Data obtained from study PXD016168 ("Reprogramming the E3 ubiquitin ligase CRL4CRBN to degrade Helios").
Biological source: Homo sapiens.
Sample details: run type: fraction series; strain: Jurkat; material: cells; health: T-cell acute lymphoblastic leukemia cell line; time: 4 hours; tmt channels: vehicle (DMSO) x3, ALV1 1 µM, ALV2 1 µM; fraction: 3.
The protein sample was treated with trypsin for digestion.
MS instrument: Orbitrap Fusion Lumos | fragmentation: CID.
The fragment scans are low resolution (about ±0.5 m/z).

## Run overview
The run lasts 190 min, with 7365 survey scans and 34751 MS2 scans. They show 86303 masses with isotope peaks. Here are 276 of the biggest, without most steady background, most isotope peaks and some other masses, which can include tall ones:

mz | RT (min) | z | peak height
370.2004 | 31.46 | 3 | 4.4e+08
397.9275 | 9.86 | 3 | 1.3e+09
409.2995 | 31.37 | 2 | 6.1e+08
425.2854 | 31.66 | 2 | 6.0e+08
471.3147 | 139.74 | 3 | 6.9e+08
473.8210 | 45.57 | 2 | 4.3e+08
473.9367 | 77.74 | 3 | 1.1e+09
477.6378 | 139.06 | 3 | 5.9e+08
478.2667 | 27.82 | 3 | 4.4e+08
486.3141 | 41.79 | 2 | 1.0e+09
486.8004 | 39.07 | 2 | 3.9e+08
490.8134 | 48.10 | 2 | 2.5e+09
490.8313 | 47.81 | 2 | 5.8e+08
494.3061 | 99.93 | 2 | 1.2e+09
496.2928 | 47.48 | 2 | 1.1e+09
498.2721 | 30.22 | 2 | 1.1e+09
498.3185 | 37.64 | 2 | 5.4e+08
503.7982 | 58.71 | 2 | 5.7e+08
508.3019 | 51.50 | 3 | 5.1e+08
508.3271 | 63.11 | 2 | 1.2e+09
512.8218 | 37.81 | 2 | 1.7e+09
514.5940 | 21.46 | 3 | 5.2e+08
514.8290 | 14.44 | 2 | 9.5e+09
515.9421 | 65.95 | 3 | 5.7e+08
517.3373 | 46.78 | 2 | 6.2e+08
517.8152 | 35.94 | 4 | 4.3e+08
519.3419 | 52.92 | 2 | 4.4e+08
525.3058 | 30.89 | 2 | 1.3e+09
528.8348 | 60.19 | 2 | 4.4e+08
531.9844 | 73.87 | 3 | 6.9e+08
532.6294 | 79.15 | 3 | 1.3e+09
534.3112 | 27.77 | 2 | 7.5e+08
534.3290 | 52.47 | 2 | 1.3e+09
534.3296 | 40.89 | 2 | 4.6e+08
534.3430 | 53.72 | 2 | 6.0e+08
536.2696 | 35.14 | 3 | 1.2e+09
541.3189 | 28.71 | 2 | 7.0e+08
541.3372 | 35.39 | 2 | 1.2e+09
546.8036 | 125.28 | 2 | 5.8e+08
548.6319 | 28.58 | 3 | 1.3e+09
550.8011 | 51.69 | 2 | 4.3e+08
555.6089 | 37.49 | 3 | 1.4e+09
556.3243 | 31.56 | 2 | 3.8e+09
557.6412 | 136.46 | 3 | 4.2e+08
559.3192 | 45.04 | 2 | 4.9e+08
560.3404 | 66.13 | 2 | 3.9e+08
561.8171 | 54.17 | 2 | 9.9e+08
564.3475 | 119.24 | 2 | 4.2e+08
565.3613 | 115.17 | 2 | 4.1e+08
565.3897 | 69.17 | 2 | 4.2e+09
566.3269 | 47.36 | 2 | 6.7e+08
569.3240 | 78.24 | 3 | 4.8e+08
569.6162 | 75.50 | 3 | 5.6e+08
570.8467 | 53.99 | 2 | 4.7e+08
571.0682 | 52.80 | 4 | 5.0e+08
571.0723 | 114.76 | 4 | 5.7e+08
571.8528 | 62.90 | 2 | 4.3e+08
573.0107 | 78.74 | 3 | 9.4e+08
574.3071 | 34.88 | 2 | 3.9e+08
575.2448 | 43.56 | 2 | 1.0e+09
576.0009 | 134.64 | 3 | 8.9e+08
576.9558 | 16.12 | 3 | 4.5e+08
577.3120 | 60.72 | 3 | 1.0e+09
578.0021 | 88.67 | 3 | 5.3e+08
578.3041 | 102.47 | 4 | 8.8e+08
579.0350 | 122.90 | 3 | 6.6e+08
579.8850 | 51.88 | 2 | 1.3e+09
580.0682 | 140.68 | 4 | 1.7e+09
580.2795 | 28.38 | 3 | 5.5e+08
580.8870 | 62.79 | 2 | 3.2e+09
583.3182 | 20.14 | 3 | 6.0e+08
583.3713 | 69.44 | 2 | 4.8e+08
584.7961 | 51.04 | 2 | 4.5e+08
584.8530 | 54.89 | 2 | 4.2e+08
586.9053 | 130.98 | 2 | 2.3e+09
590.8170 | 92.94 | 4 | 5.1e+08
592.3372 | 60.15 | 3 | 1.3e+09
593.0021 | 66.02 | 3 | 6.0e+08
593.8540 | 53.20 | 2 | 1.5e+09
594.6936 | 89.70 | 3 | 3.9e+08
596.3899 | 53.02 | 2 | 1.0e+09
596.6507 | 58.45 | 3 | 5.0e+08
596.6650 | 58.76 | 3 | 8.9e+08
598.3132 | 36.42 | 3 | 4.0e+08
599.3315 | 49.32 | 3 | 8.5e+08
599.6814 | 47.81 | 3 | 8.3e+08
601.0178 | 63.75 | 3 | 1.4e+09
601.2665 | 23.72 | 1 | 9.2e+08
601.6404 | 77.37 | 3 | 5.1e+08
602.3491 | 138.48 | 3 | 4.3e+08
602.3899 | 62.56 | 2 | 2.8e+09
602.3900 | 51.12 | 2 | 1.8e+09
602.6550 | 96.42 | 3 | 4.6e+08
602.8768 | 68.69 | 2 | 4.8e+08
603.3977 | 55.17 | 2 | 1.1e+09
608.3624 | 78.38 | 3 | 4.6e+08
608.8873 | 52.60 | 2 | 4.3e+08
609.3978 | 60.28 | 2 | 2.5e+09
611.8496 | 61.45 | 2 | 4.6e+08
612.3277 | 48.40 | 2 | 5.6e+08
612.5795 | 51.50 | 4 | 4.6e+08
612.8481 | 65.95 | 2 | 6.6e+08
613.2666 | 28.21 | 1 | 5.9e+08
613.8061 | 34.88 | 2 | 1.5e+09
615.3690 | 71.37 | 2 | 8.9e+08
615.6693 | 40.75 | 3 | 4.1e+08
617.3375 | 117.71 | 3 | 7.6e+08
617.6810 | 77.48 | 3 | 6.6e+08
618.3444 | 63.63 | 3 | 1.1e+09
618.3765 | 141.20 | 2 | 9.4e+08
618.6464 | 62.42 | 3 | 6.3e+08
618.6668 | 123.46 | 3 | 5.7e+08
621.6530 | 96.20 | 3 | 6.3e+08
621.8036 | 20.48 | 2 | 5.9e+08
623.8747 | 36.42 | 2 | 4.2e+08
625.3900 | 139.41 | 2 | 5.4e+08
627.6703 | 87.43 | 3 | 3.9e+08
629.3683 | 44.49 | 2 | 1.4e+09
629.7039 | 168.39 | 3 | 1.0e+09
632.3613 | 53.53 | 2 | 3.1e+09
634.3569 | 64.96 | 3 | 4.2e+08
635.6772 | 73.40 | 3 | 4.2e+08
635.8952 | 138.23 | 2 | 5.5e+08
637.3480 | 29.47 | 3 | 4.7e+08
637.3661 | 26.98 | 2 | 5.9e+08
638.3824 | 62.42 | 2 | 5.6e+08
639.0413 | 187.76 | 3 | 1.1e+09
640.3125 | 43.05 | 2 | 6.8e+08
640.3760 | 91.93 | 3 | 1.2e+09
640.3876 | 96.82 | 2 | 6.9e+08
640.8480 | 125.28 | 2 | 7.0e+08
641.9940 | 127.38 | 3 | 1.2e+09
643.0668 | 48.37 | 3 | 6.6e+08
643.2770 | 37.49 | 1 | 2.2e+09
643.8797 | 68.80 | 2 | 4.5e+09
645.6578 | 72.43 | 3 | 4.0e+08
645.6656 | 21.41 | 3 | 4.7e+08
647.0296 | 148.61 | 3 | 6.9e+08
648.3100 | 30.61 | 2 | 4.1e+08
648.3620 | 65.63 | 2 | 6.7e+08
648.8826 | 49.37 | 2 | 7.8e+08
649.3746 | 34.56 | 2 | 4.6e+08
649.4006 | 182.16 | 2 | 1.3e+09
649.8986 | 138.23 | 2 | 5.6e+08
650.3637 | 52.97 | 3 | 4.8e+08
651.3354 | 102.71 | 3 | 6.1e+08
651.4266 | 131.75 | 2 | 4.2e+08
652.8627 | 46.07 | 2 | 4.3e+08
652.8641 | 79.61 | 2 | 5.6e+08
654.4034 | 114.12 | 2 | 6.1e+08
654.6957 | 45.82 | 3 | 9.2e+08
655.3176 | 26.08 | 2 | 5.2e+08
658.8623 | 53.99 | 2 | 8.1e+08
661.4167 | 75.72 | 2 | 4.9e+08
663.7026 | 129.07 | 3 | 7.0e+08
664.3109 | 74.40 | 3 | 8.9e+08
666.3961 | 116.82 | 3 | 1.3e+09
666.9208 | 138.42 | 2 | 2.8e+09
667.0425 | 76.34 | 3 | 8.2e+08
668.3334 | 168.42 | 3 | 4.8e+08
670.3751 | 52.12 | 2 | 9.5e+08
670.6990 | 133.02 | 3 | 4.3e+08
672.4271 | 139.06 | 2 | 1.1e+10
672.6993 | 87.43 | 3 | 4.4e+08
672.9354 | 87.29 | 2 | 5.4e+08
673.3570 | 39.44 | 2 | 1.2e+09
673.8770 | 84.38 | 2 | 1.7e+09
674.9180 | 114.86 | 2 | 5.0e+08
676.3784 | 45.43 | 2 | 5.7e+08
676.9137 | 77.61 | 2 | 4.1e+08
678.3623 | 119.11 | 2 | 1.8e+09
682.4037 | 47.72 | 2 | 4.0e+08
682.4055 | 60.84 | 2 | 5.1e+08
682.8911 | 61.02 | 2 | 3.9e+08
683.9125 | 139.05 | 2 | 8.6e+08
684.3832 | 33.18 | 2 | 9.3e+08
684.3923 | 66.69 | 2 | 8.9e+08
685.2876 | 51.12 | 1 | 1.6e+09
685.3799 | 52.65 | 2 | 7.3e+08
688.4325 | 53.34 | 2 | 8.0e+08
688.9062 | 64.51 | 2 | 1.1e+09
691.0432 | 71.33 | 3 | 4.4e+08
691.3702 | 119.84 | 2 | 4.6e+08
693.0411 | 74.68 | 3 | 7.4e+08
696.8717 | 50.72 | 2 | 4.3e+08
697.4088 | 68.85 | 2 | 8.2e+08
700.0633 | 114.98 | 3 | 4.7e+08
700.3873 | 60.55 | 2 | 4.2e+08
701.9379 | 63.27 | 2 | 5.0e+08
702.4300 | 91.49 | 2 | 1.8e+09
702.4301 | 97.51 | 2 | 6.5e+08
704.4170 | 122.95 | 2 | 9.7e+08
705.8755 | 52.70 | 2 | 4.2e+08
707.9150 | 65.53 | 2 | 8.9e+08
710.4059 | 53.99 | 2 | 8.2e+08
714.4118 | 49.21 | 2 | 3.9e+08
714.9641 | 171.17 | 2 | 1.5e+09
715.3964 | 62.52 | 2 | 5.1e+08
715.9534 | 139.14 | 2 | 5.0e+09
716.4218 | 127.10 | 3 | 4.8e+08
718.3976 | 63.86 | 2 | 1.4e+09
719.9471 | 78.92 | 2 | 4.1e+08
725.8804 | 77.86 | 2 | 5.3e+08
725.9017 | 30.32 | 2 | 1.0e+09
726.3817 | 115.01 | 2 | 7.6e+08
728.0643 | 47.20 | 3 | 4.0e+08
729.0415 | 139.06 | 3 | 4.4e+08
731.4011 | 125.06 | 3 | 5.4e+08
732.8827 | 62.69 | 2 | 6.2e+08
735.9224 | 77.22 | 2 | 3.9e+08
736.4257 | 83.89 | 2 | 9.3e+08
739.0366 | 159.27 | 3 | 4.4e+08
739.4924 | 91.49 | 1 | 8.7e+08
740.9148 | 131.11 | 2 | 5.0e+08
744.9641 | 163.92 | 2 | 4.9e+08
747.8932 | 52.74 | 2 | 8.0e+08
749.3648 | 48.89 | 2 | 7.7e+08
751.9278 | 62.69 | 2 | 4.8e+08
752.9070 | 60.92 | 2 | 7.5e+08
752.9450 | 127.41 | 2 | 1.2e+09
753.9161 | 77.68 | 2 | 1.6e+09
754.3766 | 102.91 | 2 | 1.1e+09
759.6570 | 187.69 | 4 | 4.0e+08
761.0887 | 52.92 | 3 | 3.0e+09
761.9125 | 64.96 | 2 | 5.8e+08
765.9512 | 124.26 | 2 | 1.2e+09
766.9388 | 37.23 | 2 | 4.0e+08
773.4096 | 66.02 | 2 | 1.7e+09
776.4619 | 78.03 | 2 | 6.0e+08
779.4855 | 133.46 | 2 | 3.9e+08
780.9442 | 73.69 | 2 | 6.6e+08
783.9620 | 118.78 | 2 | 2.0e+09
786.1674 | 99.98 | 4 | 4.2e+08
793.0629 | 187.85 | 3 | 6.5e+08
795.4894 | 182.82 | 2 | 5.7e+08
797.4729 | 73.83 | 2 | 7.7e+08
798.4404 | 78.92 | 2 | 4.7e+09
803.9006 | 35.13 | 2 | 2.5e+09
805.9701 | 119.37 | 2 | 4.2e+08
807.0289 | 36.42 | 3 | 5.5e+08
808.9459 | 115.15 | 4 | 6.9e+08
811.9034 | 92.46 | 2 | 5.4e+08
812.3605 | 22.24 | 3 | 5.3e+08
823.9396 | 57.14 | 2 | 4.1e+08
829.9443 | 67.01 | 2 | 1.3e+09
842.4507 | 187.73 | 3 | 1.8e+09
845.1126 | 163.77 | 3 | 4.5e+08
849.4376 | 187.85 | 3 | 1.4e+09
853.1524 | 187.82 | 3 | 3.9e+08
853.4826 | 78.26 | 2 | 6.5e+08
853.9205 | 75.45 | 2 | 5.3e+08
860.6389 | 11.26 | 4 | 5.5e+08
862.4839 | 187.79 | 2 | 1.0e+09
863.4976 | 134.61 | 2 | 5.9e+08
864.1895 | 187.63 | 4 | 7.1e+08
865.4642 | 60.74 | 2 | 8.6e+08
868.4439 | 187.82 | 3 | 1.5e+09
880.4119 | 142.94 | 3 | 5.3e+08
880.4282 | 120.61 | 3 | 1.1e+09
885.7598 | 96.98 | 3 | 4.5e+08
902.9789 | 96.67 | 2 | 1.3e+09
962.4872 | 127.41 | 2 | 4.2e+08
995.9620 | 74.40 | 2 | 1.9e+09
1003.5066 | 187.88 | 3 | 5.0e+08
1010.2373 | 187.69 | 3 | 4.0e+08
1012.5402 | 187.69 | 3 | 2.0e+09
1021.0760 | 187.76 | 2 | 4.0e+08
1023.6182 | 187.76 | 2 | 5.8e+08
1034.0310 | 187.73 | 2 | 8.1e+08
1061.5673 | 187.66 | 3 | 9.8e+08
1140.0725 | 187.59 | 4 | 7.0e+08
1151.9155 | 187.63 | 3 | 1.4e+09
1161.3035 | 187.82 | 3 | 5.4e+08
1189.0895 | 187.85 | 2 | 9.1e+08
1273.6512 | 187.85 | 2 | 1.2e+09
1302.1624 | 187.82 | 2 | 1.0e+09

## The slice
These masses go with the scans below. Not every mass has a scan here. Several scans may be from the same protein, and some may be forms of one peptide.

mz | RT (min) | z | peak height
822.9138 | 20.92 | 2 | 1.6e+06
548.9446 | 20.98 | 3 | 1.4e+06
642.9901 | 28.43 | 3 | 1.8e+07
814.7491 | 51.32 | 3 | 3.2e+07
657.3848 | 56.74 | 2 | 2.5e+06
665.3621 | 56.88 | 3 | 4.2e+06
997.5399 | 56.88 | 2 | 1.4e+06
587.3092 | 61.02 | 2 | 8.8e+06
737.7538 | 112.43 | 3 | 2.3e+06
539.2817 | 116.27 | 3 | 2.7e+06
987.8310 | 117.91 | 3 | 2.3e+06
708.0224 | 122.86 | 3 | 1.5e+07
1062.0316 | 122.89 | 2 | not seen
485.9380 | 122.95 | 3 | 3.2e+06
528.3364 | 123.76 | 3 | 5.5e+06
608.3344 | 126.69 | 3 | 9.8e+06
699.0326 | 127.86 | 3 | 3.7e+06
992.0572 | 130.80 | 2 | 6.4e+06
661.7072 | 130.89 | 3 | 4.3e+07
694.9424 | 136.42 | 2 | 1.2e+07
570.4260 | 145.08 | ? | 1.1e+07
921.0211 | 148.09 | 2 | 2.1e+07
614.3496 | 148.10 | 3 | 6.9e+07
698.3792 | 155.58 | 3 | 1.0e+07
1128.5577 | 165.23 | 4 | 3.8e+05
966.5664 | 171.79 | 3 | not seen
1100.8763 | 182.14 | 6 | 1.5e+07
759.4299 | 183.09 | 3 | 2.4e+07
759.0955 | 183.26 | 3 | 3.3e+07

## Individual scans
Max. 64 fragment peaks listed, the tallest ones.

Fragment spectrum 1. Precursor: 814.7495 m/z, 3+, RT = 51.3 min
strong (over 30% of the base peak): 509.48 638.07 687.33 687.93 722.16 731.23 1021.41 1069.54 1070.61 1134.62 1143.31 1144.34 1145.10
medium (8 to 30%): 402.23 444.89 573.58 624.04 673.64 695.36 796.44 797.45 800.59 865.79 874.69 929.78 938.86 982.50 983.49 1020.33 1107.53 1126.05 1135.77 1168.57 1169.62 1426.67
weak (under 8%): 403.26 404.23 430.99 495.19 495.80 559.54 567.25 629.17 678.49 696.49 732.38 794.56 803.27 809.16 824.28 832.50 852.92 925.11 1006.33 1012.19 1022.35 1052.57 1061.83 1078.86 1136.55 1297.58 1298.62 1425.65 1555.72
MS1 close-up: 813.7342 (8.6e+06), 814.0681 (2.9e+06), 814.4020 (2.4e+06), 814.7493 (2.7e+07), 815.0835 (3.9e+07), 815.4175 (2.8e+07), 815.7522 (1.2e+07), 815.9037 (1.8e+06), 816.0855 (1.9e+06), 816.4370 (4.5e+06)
Peak identities: 404.23 y3 +TQR; 567.25 y4 +Y; 695.36 y5 +Q; 796.44 y6 +T; 982.50 y7 +W; 1069.54 y8 +S; 1168.57 y9 +V; 1297.58 y10 +E; 1425.65 y11 +Q; 1021.41 y14(2+) +K(tmt)EE; 402.23 b2 +(tmt)-GD; 444.89 b4(2+) +K(tmt)E; 509.48 b5(2+) +E; 573.58 b6(2+) +Q; 638.07 b7(2+) +E; 687.33 b8(2+) +V; 731.23 b9(2+) +S; 874.69 b11(2+) +WT; 938.86 b12(2+) +Q; 1020.33 b13(2+) +Y; 1070.61 b14(2+) +T; 1134.62 b15(2+) +Q; 1052.57 y8-NH3; 722.16 b9-H2O(2+); 929.78 b12-H2O(2+); 865.79 b11-H2O(2+) or b11-NH3(2+); 1126.05 b15-NH3(2+) or b15-H2O(2+); 403.26 b2 iso1; 696.49 y5 iso1; 1298.62 y10 iso1
Best hit: (tmt)-GDK(tmt)EEQEVSWTQYTQR (99%)

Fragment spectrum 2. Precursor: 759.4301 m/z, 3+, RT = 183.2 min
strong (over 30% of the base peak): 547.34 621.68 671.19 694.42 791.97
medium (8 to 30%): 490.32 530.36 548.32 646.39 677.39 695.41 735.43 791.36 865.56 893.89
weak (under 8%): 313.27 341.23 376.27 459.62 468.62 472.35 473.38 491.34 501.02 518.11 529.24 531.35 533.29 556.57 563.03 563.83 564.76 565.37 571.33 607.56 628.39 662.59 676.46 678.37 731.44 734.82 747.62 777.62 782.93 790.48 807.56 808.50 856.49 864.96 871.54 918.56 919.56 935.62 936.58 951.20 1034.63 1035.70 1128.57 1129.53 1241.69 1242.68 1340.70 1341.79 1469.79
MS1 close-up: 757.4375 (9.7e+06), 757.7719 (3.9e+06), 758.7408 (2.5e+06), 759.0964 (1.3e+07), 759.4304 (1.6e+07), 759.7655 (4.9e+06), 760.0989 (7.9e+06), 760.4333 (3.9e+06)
Peak identities: 376.27 y1 +K(tmt); 490.32 y2 +N; 547.34 y3 +G; 694.42 y4 +F; 807.56 y5 +I; 935.62 y6 +Q; 1034.63 y7 +V; 571.33 b3 +(tmt)-LEV; 628.39 b4 +G; 871.54 b6 +EN; 1128.57 b8 +EQ; 564.76 b8(2+); 1241.69 b9 +I; 621.68 b9(2+); 1340.70 b10 +V; 671.19 b10(2+); 734.82 b11(2+) +Q; 791.36 b12(2+) +I; 864.96 b13(2+) +F; 473.38 y2-NH3; 529.24 y3-H2O; 530.36 y3-NH3; 676.46 y4-H2O; 677.39 y4-NH3; 790.48 y5-NH3; 918.56 y6-NH3; 491.34 y2 iso1; 531.35 y3-NH3 iso1; 548.32 y3 iso1; 678.37 y4-NH3 iso1; 695.41 y4 iso1; 936.58 y6 iso1; 1035.70 y7 iso1; 1129.53 b8 iso1
Best hit: (tmt)-LEVGENEQIVQIFGNK(tmt) isolated at M+1 (90%)

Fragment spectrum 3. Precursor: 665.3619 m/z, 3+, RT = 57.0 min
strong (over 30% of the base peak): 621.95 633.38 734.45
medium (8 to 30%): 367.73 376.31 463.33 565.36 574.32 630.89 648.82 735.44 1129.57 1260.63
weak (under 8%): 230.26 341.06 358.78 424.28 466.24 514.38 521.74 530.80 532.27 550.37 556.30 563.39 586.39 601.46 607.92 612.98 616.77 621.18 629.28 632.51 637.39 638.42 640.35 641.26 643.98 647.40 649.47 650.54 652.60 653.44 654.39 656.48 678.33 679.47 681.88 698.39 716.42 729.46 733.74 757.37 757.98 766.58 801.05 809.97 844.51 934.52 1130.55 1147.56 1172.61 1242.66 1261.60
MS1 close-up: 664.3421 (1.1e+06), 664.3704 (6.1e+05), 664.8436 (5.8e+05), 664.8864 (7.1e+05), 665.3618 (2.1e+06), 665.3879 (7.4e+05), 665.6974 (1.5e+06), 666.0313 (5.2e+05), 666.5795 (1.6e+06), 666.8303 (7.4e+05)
Peak identities: 376.31 y1 +K(tmt); 463.33 y2 +S; 550.37 y3 +S; 637.39 y4 +S; 734.45 y5 +P; 367.73 y5(2+); 934.52 y7 +SL; 633.38 y10(2+) +DSE; 530.80 b8(2+); 1147.56 b9 +S; 574.32 b9(2+); 1260.63 b10 +L; 630.89 b10(2+); 766.58 b13(2+) +PSS; 809.97 b14(2+) +S; 716.42 y5-H2O; 521.74 b8-H2O(2+); 1129.57 b9-H2O; 565.36 b9-H2O(2+); 621.95 b10-H2O(2+); 757.37 b13-H2O(2+); 801.05 b14-H2O(2+); 638.42 y4 iso1; 735.44 y5 iso1; 1130.55 b9-H2O iso1; 1261.60 b10 iso1
Best hit: (tmt)-TVAEVDSESLPSSSK(tmt) (99%)

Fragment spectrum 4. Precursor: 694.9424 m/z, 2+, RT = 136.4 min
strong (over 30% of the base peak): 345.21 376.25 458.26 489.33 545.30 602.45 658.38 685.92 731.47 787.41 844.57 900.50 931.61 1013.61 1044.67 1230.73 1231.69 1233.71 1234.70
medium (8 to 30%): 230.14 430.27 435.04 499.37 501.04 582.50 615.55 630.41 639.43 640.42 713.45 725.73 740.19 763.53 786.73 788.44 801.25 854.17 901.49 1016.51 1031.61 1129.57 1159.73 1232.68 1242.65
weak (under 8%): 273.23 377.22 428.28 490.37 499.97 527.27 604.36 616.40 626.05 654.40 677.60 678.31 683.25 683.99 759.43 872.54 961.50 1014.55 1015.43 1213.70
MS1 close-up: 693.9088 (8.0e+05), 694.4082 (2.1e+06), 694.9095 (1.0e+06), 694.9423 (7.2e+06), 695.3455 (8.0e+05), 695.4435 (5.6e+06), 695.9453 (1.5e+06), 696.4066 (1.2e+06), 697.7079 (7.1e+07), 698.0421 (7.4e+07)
Peak identities: 376.25 y1 +K(tmt); 489.33 y2 +I; 602.45 y3 +I; 731.47 y4 +E; 844.57 y5 +L; 931.61 y6 +S; 1044.67 y7 +L; 345.21 b1 +(tmt)-D; 458.26 b2 +L; 545.30 b3 +S; 658.38 b4 +L; 787.41 b5 +E; 900.50 b6 +I; 1013.61 b7 +I; 713.45 y4-H2O; 527.27 b3-H2O; 640.42 b4-H2O; 430.27 a2; 630.41 a4; 759.43 a5; 872.54 a6; 685.92 parent-H2O(2+); 377.22 y1 iso1; 490.37 y2 iso1; 788.44 b5 iso1; 901.49 b6 iso1; 1014.55 b7 iso1
Best hit: (tmt)-DLSLEIIK(tmt) (99%)

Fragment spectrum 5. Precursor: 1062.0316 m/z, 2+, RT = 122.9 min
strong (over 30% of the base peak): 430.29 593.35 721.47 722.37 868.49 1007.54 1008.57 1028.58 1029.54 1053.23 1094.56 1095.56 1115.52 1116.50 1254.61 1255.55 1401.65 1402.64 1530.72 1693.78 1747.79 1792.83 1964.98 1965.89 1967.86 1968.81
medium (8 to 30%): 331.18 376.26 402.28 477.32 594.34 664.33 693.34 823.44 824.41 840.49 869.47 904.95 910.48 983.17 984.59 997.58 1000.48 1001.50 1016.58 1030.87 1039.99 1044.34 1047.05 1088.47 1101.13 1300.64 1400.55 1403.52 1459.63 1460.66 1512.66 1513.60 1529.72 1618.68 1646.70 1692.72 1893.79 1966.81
Peak identities: 376.26 y1 +K(tmt); 477.32 y2 +T; 823.44 y4 +C(cam)W; 910.48 y5 +S; 1007.54 y6 +P; 1094.56 y7 +S; 1254.61 y8 +C(cam); 1401.65 y9 +F; 1529.72 y10 +Q; 1692.72 y11 +Y; 331.18 b1 +(tmt)-T; 430.29 b2 +V; 593.35 b3 +Y; 721.47 b4 +Q; 868.49 b5 +F; 1028.58 b6 +C(cam); 1115.52 b7 +S; 1459.63 b10 +PSC(cam); 1512.66 y10-NH3; 402.28 a2; 693.34 a4; 840.49 a5; 1000.48 a6; 594.34 b3 iso1; 722.37 b4 iso1; 869.47 b5 iso1
Best hit: (tmt)-TVYQFC(cam)SPSC(cam)WTK(tmt) isolated at M+1 (95%) / (tmt)-TVYQ(deam)FC(cam)SPSC(cam)WTK(tmt) (5%)
The extra dalton could be deamidation or an isotope peak.

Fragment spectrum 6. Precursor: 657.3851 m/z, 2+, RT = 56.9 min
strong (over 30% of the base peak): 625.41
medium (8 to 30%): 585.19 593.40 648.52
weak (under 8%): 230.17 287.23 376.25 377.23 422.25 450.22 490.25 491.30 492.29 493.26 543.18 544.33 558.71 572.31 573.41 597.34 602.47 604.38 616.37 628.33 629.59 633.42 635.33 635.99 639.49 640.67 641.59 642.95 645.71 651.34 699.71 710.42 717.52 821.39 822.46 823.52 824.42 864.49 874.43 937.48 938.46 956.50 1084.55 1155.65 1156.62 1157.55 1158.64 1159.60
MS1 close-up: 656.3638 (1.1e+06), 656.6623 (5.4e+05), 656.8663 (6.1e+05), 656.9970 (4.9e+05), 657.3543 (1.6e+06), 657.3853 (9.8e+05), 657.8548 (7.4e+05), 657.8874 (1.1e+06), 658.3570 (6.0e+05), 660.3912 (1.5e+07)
Peak identities: 376.25 y1 +K(tmt); 604.38 y3 +NN; 717.52 y4 +I; 864.49 y5 +F; 597.34 b3 +(tmt)-GYF; 710.42 b4 +I; 938.46 b6 +NN; 648.52 parent-H2O(2+); 377.23 y1 iso1
Best hit: (tmt)-GYFINNK(tmt) (90%)

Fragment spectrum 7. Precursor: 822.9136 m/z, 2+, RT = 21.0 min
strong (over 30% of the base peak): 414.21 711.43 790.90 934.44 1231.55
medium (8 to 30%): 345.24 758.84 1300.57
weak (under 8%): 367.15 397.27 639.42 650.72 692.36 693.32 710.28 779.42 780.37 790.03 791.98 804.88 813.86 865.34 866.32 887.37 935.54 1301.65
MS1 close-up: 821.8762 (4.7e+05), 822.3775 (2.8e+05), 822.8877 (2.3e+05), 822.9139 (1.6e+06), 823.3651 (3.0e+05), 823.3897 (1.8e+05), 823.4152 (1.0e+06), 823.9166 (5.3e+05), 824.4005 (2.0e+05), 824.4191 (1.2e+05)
Peak identities: 934.44 y10; 1300.57 y14; 650.72 y14(2+); 345.24 b1 +(tmt)-D; 711.43 b5; 865.34 b7 +PG; 1231.55 b11; 693.32 b5-H2O; 414.21 y4 or a2; 813.86 parent-H2O(2+); 935.54 y10 iso1; 1301.65 y14 iso1
Best hit: (tmt)-DPGPDPGPGPDPAAR (90%)

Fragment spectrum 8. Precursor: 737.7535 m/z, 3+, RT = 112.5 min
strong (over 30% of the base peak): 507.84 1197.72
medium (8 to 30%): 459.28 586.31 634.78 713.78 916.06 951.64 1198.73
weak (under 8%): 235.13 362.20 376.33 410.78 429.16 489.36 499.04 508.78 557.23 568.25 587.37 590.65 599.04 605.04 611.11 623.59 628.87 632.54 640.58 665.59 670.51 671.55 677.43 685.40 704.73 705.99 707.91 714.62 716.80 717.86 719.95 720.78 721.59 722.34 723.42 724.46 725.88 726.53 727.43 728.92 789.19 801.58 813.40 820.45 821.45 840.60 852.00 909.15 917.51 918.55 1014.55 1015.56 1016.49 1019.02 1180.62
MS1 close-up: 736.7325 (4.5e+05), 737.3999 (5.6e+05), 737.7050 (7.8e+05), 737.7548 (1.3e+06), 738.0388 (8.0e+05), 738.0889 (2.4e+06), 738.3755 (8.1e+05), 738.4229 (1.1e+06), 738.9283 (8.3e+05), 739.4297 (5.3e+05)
Peak identities: 586.31 y5; 723.42 y6 +H; 362.20 y6(2+); 820.45 y7 +P; 410.78 y7(2+); 917.51 y8 +P; 459.28 y8(2+); 1014.55 y9 +P; 507.84 y9(2+); 670.51 b4; 840.60 b6 +GL; 1197.72 b9 +NQD; 813.40 b13(2+); 568.25 y5-H2O; 677.43 y12-H2O(2+); 587.37 y5 iso1; 724.46 y6 iso1; 821.45 y7 iso1; 918.55 y8 iso1; 1198.73 b9 iso1
Best hit: (tmt)-ILTLGLNQDPPPHPSNLR (99%)

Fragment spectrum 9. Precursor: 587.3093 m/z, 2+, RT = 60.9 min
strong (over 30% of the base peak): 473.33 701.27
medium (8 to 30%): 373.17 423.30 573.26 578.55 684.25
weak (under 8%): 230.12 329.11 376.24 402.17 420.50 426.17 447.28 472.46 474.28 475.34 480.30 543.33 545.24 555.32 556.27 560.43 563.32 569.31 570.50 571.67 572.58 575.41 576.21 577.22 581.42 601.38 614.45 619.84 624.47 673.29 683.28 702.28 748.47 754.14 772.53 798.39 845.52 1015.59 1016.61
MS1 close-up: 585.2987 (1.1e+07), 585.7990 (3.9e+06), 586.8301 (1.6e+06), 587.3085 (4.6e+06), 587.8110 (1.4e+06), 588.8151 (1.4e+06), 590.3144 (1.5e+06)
Peak identities: 376.24 y1 +K(tmt); 473.33 y2 +P; 601.38 y3 +Q; 845.52 y5 +PF; 423.30 y5(2+); 426.17 b4; 573.26 b5 +F; 701.27 b6 +Q; 798.39 b7 +P; 683.28 b6-H2O; 684.25 b6-NH3; 545.24 a5; 578.55 parent-H2O(2+); 474.28 y2 iso1; 702.28 b6 iso1
Best hit: (ac)-GDNPFQPK(tmt) (99%)

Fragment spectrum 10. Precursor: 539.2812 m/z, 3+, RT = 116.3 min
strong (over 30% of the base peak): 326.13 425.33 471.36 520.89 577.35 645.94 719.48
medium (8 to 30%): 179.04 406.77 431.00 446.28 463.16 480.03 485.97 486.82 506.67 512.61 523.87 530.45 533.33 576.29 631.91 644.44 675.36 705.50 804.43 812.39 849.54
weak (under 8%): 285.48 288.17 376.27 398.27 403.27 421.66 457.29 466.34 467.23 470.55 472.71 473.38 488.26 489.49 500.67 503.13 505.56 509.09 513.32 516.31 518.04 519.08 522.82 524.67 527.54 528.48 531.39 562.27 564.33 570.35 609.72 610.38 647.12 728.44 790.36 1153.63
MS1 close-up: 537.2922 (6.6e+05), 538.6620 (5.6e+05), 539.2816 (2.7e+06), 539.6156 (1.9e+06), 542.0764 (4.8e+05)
Peak identities: 179.04 y1 +C(cam); 326.13 y2 +F; 463.16 y3 +H; 576.29 y4 +I; 675.36 y5 +V; 812.39 y6 +H; 406.77 y6(2+); 644.44 b4; 804.43 b5 +C(cam); 471.36 b6(2+) +H; 520.89 b7(2+) +V; 1153.63 b8 +I; 577.35 b8(2+); 645.94 b9(2+) +H; 431.00 b9(3+); 719.48 b10(2+) +F; 480.03 b10(3+); 513.32 b3-H2O; 533.33 parent-H2O(3+)
Best hit: (tmt)-TLSLC(cam)HVIHFC(cam) (99%)

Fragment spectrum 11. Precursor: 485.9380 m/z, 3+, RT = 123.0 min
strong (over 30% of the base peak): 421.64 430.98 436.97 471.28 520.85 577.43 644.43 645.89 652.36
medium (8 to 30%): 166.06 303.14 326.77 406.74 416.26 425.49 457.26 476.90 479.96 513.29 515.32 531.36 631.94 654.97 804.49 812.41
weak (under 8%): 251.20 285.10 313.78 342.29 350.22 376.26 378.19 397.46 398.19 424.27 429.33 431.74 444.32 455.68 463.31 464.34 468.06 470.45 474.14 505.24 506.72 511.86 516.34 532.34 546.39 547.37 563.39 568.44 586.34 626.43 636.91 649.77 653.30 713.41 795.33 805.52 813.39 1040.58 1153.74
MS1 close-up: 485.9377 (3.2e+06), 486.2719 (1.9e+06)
Compared with scan 10, this peptide measures about 160.03 Da lighter. The peaks in common include that scan's b4, b5, b6(2+), b7(2+), b8, b8(2+), b9(2+) and b9(3+). Moved by the same mass: that scan's y2 to 166.06 (y1 here), y3 to 303.14 (y2 here), y4 to 416.26 (y3 here), y5 to 515.32 (y4 here), y6 to 652.36 (y5 here).
Peak identities: 166.06 y1 +F; 303.14 y2 +H; 416.26 y3 +I; 515.32 y4 +V; 652.36 y5 +H; 326.77 y5(2+); 812.41 y6 +C(cam); 406.74 y6(2+); 463.31 y7(2+) +L; 506.72 y8(2+) +S; 563.39 y9(2+) +L; 444.32 b2 +(tmt)-TL; 531.36 b3 +S; 644.43 b4 +L; 804.49 b5 +C(cam); 471.28 b6(2+) +H; 1040.58 b7 +V; 520.85 b7(2+); 1153.74 b8 +I; 577.43 b8(2+); 645.89 b9(2+) +H; 430.98 b9(3+); 513.29 b3-H2O; 626.43 b4-H2O; 636.91 b9-H2O(2+); 479.96 parent-H2O(3+); 516.34 y4 iso1; 532.34 b3 iso1; 653.30 y5 iso1; 805.52 b5 iso1; 813.39 y6 iso1
Best hit: (tmt)-TLSLC(cam)HVIHF (99%)

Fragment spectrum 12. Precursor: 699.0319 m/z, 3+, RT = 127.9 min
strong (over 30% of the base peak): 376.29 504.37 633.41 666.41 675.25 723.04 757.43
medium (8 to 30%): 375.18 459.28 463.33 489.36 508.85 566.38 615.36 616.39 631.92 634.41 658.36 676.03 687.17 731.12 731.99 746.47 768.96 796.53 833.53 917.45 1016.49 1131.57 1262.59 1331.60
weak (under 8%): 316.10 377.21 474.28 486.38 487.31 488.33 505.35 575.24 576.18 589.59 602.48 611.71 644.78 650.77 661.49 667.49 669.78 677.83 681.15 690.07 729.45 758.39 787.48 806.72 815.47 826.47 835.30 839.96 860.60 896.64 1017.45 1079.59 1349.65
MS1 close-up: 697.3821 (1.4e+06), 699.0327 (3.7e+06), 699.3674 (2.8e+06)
Peak identities: 376.29 y1 +K(tmt); 504.37 y2 +Q; 633.41 y3 +E; 746.47 y4 +I; 833.53 y5 +S; 1079.59 y7 +DM; 669.78 y9(2+) +C(cam)V; 768.96 y11(2+) +VV; 826.47 y12(2+) +D; 658.36 b4; 757.43 b5 +V; 917.45 b6 +C(cam); 459.28 b6(2+); 1016.49 b7 +V; 508.85 b7(2+); 1131.57 b8 +D; 566.38 b8(2+); 1262.59 b9 +M; 631.92 b9(2+); 1349.65 b10 +S; 675.25 b10(2+); 796.53 b12(2+) +IE; 860.60 b13(2+) +Q; 486.38 y2-H2O; 487.31 y2-NH3; 615.36 y3-H2O; 616.39 y3-NH3; 815.47 y5-H2O; 1331.60 b10-H2O; 666.41 b10-H2O(2+); 723.04 b11-H2O(2+); 787.48 b12-H2O(2+); 377.21 y1 iso1; 505.35 y2 iso1; 634.41 y3 iso1; 758.39 b5 iso1; 1017.45 b7 iso1
Best hit: (tmt)-DVDVVC(cam)VDMSIEQK(tmt) (99%)

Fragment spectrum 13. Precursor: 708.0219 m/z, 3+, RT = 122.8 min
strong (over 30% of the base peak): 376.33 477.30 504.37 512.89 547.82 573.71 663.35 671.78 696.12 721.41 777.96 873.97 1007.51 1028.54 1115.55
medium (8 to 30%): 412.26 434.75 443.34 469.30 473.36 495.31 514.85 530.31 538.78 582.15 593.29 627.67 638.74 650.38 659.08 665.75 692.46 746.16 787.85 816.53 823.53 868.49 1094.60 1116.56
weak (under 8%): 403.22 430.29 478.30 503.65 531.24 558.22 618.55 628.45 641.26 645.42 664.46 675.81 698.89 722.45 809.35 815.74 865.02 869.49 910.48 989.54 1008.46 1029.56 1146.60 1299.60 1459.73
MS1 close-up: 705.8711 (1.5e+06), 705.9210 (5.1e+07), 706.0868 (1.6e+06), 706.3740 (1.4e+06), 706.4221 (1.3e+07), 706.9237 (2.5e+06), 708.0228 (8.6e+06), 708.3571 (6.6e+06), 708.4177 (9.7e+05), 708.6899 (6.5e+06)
Peak identities: 376.33 y1 +K(tmt); 477.30 y2 +T; 663.35 y3 +W; 910.48 y5 +SC(cam); 1007.51 y6 +P; 504.37 y6(2+); 1094.60 y7 +S; 547.82 y7(2+); 627.67 y8(2+) +C(cam); 430.29 b2 +(tmt)-TV; 593.29 b3 +Y; 721.41 b4 +Q; 868.49 b5 +F; 434.75 b5(2+); 1028.54 b6 +C(cam); 514.85 b6(2+); 1115.55 b7 +S; 558.22 b7(2+); 1299.60 b9 +PS; 650.38 b9(2+); 1459.73 b10 +C(cam); 873.97 b12(2+) +WT; 645.42 y3-H2O; 989.54 y6-H2O; 495.31 y6-H2O(2+); 538.78 y7-H2O(2+); 692.46 y9-H2O(2+); 641.26 b9-H2O(2+); 865.02 b12-H2O(2+); 412.26 b2-H2O or y4(2+); 823.53 y4 or b11(2+); 478.30 y2 iso1; 664.46 y3 iso1; 722.45 b4 iso1; 869.49 b5 iso1; 1008.46 y6 iso1; 1029.56 b6 iso1; 1116.56 b7 iso1
Best hit: (tmt)-TVYQFC(cam)SPSC(cam)WTK(tmt) (99%)

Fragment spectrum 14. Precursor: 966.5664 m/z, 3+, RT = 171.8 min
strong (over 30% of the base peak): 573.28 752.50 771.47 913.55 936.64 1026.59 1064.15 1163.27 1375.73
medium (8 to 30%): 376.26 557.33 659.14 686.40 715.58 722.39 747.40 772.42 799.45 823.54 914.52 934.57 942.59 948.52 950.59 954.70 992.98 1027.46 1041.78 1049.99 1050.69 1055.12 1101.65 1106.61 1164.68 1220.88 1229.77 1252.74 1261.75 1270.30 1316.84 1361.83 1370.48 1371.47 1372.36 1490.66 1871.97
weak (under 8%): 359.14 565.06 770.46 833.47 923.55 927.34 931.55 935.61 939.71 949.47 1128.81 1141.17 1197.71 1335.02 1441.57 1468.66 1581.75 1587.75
Peak identities: 376.26 y1 +K(tmt); 771.47 y5; 1128.81 y6 +K(tmt); 565.06 y6(2+); 1229.77 y7 +T; 1316.84 y8 +S; 659.14 y8(2+); 715.58 y9(2+) +L; 823.54 y11(2+) +SE; 1871.97 y13 +PE; 936.64 y13(2+); 992.98 y14(2+) +L; 1049.99 y15(2+) +N; 1163.27 y17(2+) +IL; 1220.88 y18(2+) +D; 1270.30 y19(2+) +V; 359.14 b1 +(tmt)-E; 573.28 b3 +VD; 686.40 b4 +I; 799.45 b5 +L; 913.55 b6 +N; 1026.59 b7 +L; 1468.66 b11; 1581.75 b12 +L; 1064.15 b15(2+) +STK(tmt); 1141.17 b17(2+) +PG; 1197.71 b18(2+) +L; 1055.12 b15-H2O(2+); 1106.61 y16(2+) or b8-NH3; 1252.74 b9 or b19-H2O(2+); 772.42 y5 iso1; 914.52 b6 iso1; 1027.46 b7 iso1
Best hit: (tmt)-EVDILNLPESELSTK(tmt)PGLQK(tmt) (99%)

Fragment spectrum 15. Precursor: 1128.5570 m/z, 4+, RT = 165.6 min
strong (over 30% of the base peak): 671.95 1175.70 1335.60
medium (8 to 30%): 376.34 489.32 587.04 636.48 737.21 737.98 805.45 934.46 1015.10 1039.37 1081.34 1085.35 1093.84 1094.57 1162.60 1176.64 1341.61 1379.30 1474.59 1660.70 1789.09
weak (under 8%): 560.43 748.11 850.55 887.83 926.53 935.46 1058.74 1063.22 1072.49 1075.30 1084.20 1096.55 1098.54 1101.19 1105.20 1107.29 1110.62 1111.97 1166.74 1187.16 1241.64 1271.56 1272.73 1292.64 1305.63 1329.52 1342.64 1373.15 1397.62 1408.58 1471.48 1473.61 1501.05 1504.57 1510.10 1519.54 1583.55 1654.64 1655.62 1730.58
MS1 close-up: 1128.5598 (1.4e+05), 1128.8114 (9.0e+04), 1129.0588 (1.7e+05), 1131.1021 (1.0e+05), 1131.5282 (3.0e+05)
Peak identities: 376.34 y1 +K(tmt); 489.32 y2 +L; 560.43 y3 +A; 805.45 y6 +GST; 934.46 y7 +E; 1081.34 y20(2+); 1162.60 y21(2+) +Y; 1241.64 y23(2+) +SA; 1519.54 y28(2+); 587.04 b8(2+); 1271.56 b9 +V; 636.48 b9(2+); 671.95 b10(2+) +A; 1473.61 b11 +M; 737.21 b11(2+); 850.55 b13(2+) +PE; 1015.10 b16(2+) +SLE; 1058.74 b17(2+) +S; 1093.84 b18(2+) +A; 1175.70 b19(2+) +Y; 1474.59 b25(2+); 1789.09 b32(2+); 1272.73 y11-H2O; 1660.70 b29(2+) or y31-H2O(2+); 935.46 y7 iso1
Best hit: (tmt)-SNHQEFEAVAMPESLESAYPEGSQVGSEVGTVEGSTALK(tmt) isolated at M+1 (90%)

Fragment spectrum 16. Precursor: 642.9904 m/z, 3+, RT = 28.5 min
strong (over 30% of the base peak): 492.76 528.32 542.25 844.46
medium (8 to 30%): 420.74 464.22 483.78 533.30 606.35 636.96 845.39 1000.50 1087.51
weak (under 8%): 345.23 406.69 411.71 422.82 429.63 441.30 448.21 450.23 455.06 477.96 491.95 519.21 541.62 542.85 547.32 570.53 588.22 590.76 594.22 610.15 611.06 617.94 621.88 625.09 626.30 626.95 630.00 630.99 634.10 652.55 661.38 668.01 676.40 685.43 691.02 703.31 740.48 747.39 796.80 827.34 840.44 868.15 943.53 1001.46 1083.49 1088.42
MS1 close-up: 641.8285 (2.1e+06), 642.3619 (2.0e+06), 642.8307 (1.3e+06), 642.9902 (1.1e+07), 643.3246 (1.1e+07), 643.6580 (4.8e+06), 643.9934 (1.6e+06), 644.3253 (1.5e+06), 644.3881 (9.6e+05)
Peak identities: 547.32 y4; 676.40 y5 +E; 747.39 y6 +A; 844.46 y7 +P; 422.82 y7(2+); 943.53 y8 +V; 1000.50 y9 +G; 1087.51 y10 +S; 528.32 y15(3+); 519.21 b3 +(tmt)-DSS; 606.35 b4 +S; 703.31 b5 +P; 840.44 b6 +H; 420.74 b6(2+); 492.76 b8(2+) +SG; 1083.49 b9 +V; 542.25 b9(2+); 691.02 b12(2+) +PAE; 740.48 b13(2+) +V; 588.22 b4-H2O; 483.78 b8-H2O(2+); 533.30 b9-H2O(2+); 636.96 parent-H2O(3+); 845.39 y7 iso1; 1001.46 y9 iso1; 1088.42 y10 iso1
Best hit: (tmt)-DSSSPHSGVPAEVLC(cam)R (99%)

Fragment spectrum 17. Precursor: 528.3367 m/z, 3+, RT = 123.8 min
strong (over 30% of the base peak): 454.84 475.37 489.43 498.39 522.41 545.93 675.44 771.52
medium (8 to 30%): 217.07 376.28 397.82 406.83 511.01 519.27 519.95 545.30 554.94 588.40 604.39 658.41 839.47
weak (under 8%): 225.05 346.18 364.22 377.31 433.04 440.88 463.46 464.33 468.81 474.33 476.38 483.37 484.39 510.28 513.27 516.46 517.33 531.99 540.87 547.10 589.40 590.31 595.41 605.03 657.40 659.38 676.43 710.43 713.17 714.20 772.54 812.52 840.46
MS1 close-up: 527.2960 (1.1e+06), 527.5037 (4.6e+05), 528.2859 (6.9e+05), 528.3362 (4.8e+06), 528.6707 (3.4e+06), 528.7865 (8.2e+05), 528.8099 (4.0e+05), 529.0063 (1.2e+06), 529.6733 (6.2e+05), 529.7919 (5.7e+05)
Peak identities: 376.28 y1 +K(tmt); 475.37 y2 +V; 588.40 y3 +I; 675.44 y4 +S; 812.52 y5 +H; 406.83 y5(2+); 463.46 y6(2+) +L; 519.95 y7(2+) +I; 545.30 b3 +(tmt)-SID; 658.41 b4 +I; 771.52 b5 +L; 454.84 b6(2+) +H; 498.39 b7(2+) +S; 554.94 b8(2+) +I; 604.39 b9(2+) +V; 397.82 y5-H2O(2+); 511.01 y7-H2O(2+); 489.43 b7-H2O(2+); 545.93 b8-H2O(2+); 517.33 a3; 522.41 parent-H2O(3+); 377.31 y1 iso1; 476.38 y2 iso1; 589.40 y3 iso1; 659.38 b4 iso1; 676.43 y4 iso1; 772.54 b5 iso1
Best hit: (tmt)-SIDILHSIVK(tmt) (99%)

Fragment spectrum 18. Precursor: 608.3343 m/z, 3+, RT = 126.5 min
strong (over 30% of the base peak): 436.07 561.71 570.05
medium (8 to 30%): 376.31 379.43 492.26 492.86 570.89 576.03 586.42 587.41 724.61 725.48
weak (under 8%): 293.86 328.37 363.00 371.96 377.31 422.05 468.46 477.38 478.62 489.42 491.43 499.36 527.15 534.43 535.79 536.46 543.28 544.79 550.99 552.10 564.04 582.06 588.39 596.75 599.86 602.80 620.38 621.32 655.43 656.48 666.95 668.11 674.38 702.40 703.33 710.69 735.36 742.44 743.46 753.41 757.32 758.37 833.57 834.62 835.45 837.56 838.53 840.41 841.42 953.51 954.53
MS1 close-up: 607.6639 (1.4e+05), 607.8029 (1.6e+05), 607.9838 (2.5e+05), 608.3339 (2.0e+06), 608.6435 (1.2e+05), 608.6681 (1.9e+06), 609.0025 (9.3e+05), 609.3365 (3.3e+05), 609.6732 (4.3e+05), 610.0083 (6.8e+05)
Peak identities: -
Best hit: unidentified

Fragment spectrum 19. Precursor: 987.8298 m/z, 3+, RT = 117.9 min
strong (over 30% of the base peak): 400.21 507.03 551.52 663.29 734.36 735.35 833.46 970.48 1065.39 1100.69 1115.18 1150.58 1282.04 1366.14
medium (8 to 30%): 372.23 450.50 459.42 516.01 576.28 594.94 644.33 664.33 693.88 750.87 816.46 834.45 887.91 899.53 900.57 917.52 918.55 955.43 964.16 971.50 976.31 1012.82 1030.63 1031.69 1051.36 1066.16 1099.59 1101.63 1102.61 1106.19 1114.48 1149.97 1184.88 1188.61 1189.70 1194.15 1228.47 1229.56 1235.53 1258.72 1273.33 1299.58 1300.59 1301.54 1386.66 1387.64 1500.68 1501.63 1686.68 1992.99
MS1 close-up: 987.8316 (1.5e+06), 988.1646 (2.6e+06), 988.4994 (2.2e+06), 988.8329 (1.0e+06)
Peak identities: 576.28 y5; 663.29 y6 +S; 734.36 y7 +A; 833.46 y8 +V; 970.48 y9 +H; 1099.59 y10 +E; 1228.47 y11 +E; 1299.58 y12 +A; 1386.66 y13 +S; 693.88 y13(2+); 1500.68 y14 +N; 750.87 y14(2+); 1686.68 y16 +SV; 1282.04 y25(2+); 400.21 b2 +(tmt)-GI; 644.33 b4 +PF; 816.46 b6 +TA; 917.52 b7 +T; 459.42 b7(2+); 1030.63 b8 +L; 516.01 b8(2+); 551.52 b9(2+) +A; 1188.61 b10 +S; 594.94 b10(2+); 1065.39 b19(2+); 1114.48 b20(2+) +V; 1150.58 b21(2+) +A; 1366.14 b25(2+); 899.53 b7-H2O; 372.23 a2; 735.35 y7 iso1; 834.45 y8 iso1; 971.50 y9 iso1; 1031.69 b8 iso1; 1229.56 y11 iso1; 1300.59 y12 iso1; 1387.64 y13 iso1; 1501.63 y14 iso1
Best hit: (tmt)-GIPFTATLASSSVNSAEEHVASTNEGR (99%)

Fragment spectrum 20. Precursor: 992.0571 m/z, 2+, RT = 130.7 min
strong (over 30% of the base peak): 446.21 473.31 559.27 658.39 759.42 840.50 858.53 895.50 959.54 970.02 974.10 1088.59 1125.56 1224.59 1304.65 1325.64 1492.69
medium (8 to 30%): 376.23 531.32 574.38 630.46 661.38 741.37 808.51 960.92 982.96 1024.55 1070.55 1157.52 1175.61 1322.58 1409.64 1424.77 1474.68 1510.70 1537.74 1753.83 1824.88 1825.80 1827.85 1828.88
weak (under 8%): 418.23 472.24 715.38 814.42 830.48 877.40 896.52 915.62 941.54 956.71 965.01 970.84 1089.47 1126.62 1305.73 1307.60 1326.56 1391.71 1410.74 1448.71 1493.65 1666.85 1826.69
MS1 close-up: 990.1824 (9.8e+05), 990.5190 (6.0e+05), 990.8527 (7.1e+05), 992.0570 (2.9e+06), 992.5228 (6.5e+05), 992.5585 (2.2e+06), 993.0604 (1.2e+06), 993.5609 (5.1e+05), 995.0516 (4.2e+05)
Peak identities: 376.23 y1 +K(tmt); 473.31 y2 +P; 574.38 y3 +T; 661.38 y4 +S; 808.51 y5 +F; 895.50 y6 +S; 1024.55 y7 +E; 1125.56 y8 +T; 1224.59 y9 +V; 1325.64 y10 +T; 1424.77 y11 +V; 1537.74 y12 +L; 1666.85 y13 +E; 446.21 b2 +(tmt)-SE; 559.27 b3 +L; 658.39 b4 +V; 759.42 b5 +T; 858.53 b6 +V; 959.54 b7 +T; 1088.59 b8 +E; 1175.61 b9 +S; 1322.58 b10 +F; 1409.64 b11 +S; 1510.70 b12 +T; 877.40 y6-H2O; 1307.60 y10-H2O; 741.37 b5-H2O; 840.50 b6-H2O; 941.54 b7-H2O; 1070.55 b8-H2O; 1157.52 b9-H2O; 1304.65 b10-H2O; 1391.71 b11-H2O; 1492.69 b12-H2O; 418.23 a2; 531.32 a3; 630.46 a4; 830.48 a6; 982.96 parent-H2O(2+); 896.52 y6 iso1; 1089.47 b8 iso1; 1126.62 y8 iso1; 1305.73 b10-H2O iso1; 1326.56 y10 iso1; 1410.74 b11 iso1; 1493.65 b12-H2O iso1
Best hit: (tmt)-SELVTVTESFSTPK(tmt) (99%)

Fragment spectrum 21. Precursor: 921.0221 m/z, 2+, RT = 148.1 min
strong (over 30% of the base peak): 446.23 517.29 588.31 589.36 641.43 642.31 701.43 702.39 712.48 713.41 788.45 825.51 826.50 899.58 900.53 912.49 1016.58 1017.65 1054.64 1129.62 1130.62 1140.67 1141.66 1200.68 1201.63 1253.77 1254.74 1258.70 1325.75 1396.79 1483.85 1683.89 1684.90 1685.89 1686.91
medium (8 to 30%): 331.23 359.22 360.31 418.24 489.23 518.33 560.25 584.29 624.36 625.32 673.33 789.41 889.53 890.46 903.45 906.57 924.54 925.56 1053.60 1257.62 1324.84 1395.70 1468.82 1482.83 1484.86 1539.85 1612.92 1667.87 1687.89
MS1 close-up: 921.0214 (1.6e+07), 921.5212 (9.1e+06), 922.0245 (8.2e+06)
Peak identities: 584.29 y5; 641.43 y6 +G; 712.48 y7 +A; 825.51 y8 +L; 924.54 y9 +V; 1053.60 y10 +E; 1140.67 y11 +S; 1253.77 y12 +L; 1324.84 y13 +A; 1395.70 y14 +A; 1482.83 y15 +S; 359.22 b1 +(tmt)-E; 446.23 b2 +S; 517.29 b3 +A; 588.31 b4 +A; 701.43 b5 +L; 788.45 b6 +S; 1016.58 b8 +EV; 1129.62 b9 +L; 1200.68 b10 +A; 1257.62 b11 +G; 624.36 y6-NH3; 906.57 y9-H2O; 899.58 b7-H2O; 331.23 a1; 418.24 a2; 489.23 a3; 560.25 a4; 673.33 a5; 889.53 a7; 360.31 b1 iso1; 518.33 b3 iso1; 642.31 y6 iso1
Best hit: (tmt)-ESAALSEVLAGPLAQR (99%)

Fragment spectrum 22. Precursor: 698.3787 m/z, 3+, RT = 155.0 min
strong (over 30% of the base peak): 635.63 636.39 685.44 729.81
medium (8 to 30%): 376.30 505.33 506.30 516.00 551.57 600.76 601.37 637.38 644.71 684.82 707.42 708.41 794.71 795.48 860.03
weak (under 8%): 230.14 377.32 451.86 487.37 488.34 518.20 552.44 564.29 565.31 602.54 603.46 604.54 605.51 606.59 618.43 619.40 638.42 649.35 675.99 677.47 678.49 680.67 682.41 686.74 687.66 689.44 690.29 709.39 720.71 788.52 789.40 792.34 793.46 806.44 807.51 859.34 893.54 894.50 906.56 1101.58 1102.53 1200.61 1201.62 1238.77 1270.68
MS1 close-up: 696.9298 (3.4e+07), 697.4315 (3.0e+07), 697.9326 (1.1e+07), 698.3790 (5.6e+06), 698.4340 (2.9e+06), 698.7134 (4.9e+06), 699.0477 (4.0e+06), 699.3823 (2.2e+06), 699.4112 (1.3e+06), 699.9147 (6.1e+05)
Peak identities: 376.30 y1 +K(tmt); 505.33 y2 +E; 636.39 y3 +M; 707.42 y4 +A; 806.44 y5 +V; 893.54 y6 +S; 516.00 b8(2+); 1101.58 b9 +A; 551.57 b9(2+); 1200.61 b10 +V; 600.76 b10(2+); 729.81 b13(2+) +SVA; 794.71 b14(2+) +M; 487.37 y2-H2O; 618.43 y3-H2O; 689.44 y4-H2O; 635.63 b11-H2O(2+); 684.82 b12-H2O(2+); 644.71 b11(2+) or y10-H2O(2+); 377.32 y1 iso1; 488.34 y2-H2O iso1; 506.30 y2 iso1; 619.40 y3-H2O iso1; 637.38 y3 iso1; 690.29 y4-H2O iso1; 708.41 y4 iso1; 807.51 y5 iso1
Best hit: (tmt)-EAAASEIEAVSVAMEK(tmt) (99%)

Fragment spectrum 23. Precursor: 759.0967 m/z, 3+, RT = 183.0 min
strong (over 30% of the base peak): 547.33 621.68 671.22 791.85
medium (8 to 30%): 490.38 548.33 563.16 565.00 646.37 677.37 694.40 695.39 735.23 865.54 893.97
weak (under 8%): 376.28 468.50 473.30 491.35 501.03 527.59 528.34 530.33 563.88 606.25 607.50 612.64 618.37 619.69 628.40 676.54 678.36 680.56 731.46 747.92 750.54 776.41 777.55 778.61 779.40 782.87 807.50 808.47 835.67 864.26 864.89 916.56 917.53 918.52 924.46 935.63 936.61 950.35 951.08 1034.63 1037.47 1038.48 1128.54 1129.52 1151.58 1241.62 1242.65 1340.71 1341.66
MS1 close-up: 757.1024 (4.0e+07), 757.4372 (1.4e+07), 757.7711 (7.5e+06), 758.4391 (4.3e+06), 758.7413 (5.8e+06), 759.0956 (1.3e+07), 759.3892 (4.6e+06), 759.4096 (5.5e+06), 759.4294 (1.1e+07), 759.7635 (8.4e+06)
Peak identities: 376.28 y1 +K(tmt); 490.38 y2 +N; 547.33 y3 +G; 694.40 y4 +F; 807.50 y5 +I; 935.63 y6 +Q; 1034.63 y7 +V; 628.40 b4; 1128.54 b8; 565.00 b8(2+); 1241.62 b9 +I; 621.68 b9(2+); 1340.71 b10 +V; 671.22 b10(2+); 735.23 b11(2+) +Q; 791.85 b12(2+) +I; 473.30 y2-NH3; 530.33 y3-NH3; 677.37 y4-NH3; 917.53 y6-H2O; 491.35 y2 iso1; 548.33 y3 iso1; 678.36 y4-NH3 iso1; 695.39 y4 iso1; 936.61 y6 iso1; 1242.65 b9 iso1
Best hit: (tmt)-LEVGENEQIVQIFGNK(tmt) (99%)

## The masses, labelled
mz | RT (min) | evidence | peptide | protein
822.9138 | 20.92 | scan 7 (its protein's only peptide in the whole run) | (tmt)-DPGPDPGPGPDPAAR | TRIM65 (rests on one peptide)
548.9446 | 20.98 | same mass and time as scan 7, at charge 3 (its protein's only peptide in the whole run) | (tmt)-DPGPDPGPGPDPAAR | TRIM65 (rests on one peptide)
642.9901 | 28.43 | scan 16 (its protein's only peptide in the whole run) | (tmt)-DSSSPHSGVPAEVLC(cam)R | POLR3E (rests on one peptide)
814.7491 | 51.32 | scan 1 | (tmt)-GDK(tmt)EEQEVSWTQYTQR | ARHGAP4
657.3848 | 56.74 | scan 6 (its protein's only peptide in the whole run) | (tmt)-GYFINNK(tmt) | JAM3 (rests on one peptide)
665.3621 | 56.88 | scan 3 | (tmt)-TVAEVDSESLPSSSK(tmt) | ERCC5
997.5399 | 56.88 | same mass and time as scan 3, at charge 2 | (tmt)-TVAEVDSESLPSSSK(tmt) | ERCC5
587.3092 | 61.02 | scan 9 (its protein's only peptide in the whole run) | (ac)-GDNPFQPK(tmt) | ZNF280D (rests on one peptide)
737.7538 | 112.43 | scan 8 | (tmt)-ILTLGLNQDPPPHPSNLR | RBSN
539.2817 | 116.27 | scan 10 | (tmt)-TLSLC(cam)HVIHFC(cam) | DAP3
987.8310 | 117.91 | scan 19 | (tmt)-GIPFTATLASSSVNSAEEHVASTNEGR | ERCC5
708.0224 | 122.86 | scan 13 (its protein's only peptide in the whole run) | (tmt)-TVYQFC(cam)SPSC(cam)WTK(tmt) | ZMYM3 (rests on one peptide)
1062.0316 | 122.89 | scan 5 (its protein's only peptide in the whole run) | (tmt)-TVYQFC(cam)SPSC(cam)WTK(tmt) isolated at M+1 | ZMYM3 (rests on one peptide)
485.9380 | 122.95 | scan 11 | (tmt)-TLSLC(cam)HVIHF | DAP3
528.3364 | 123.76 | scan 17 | (tmt)-SIDILHSIVK(tmt) | PSMD11
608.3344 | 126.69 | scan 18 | no label | -
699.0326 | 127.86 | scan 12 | (tmt)-DVDVVC(cam)VDMSIEQK(tmt) | TTF1
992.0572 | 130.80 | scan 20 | (tmt)-SELVTVTESFSTPK(tmt) | PECAM1
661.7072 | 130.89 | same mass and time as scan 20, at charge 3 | (tmt)-SELVTVTESFSTPK(tmt) | PECAM1
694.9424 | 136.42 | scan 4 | (tmt)-DLSLEIIK(tmt) | ARID4A
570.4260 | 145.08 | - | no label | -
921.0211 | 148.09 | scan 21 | (tmt)-ESAALSEVLAGPLAQR | ARHGAP4
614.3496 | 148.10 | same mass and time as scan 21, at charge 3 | (tmt)-ESAALSEVLAGPLAQR | ARHGAP4
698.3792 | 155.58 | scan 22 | (tmt)-EAAASEIEAVSVAMEK(tmt) | ERCC5
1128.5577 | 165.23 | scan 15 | (tmt)-SNHQEFEAVAMPESLESAYPEGSQVGSEVGTVEGSTALK(tmt) isolated at M+1 | TTF1
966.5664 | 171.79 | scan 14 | (tmt)-EVDILNLPESELSTK(tmt)PGLQK(tmt) | ARID4A
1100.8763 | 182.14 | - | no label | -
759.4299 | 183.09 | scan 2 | (tmt)-LEVGENEQIVQIFGNK(tmt) isolated at M+1 | ARID4A
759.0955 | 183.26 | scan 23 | (tmt)-LEVGENEQIVQIFGNK(tmt) | ARID4A

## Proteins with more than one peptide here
- Scans 1 and 21: 2 peptides of Rho GTPase-activating protein 4 (ARHGAP4, P98171). These scans cover residues 116-131 and 471-486 of its 946 residues.
- Scans 2, 4, 14 and 23: 3 peptides of AT-rich interactive domain-containing protein 4A (ARID4A, P29374). These scans cover residues 231-250, 760-775 and 801-808 of its 1257 residues.
- Scans 3, 19 and 22: 3 peptides of DNA excision repair protein ERCC-5 (ERCC5, P28715). These scans cover residues 299-313, 439-465 and 1028-1043 of its 1186 residues.
- Scans 10 and 11: 2 peptides of Small ribosomal subunit protein mS29 (DAP3, P51398). These scans cover residues 135-145 of its 398 residues.
- Scans 12 and 15: 2 peptides of Transcription termination factor 1 (TTF1, Q15361). These scans cover residues 122-135 and 339-377 of its 905 residues.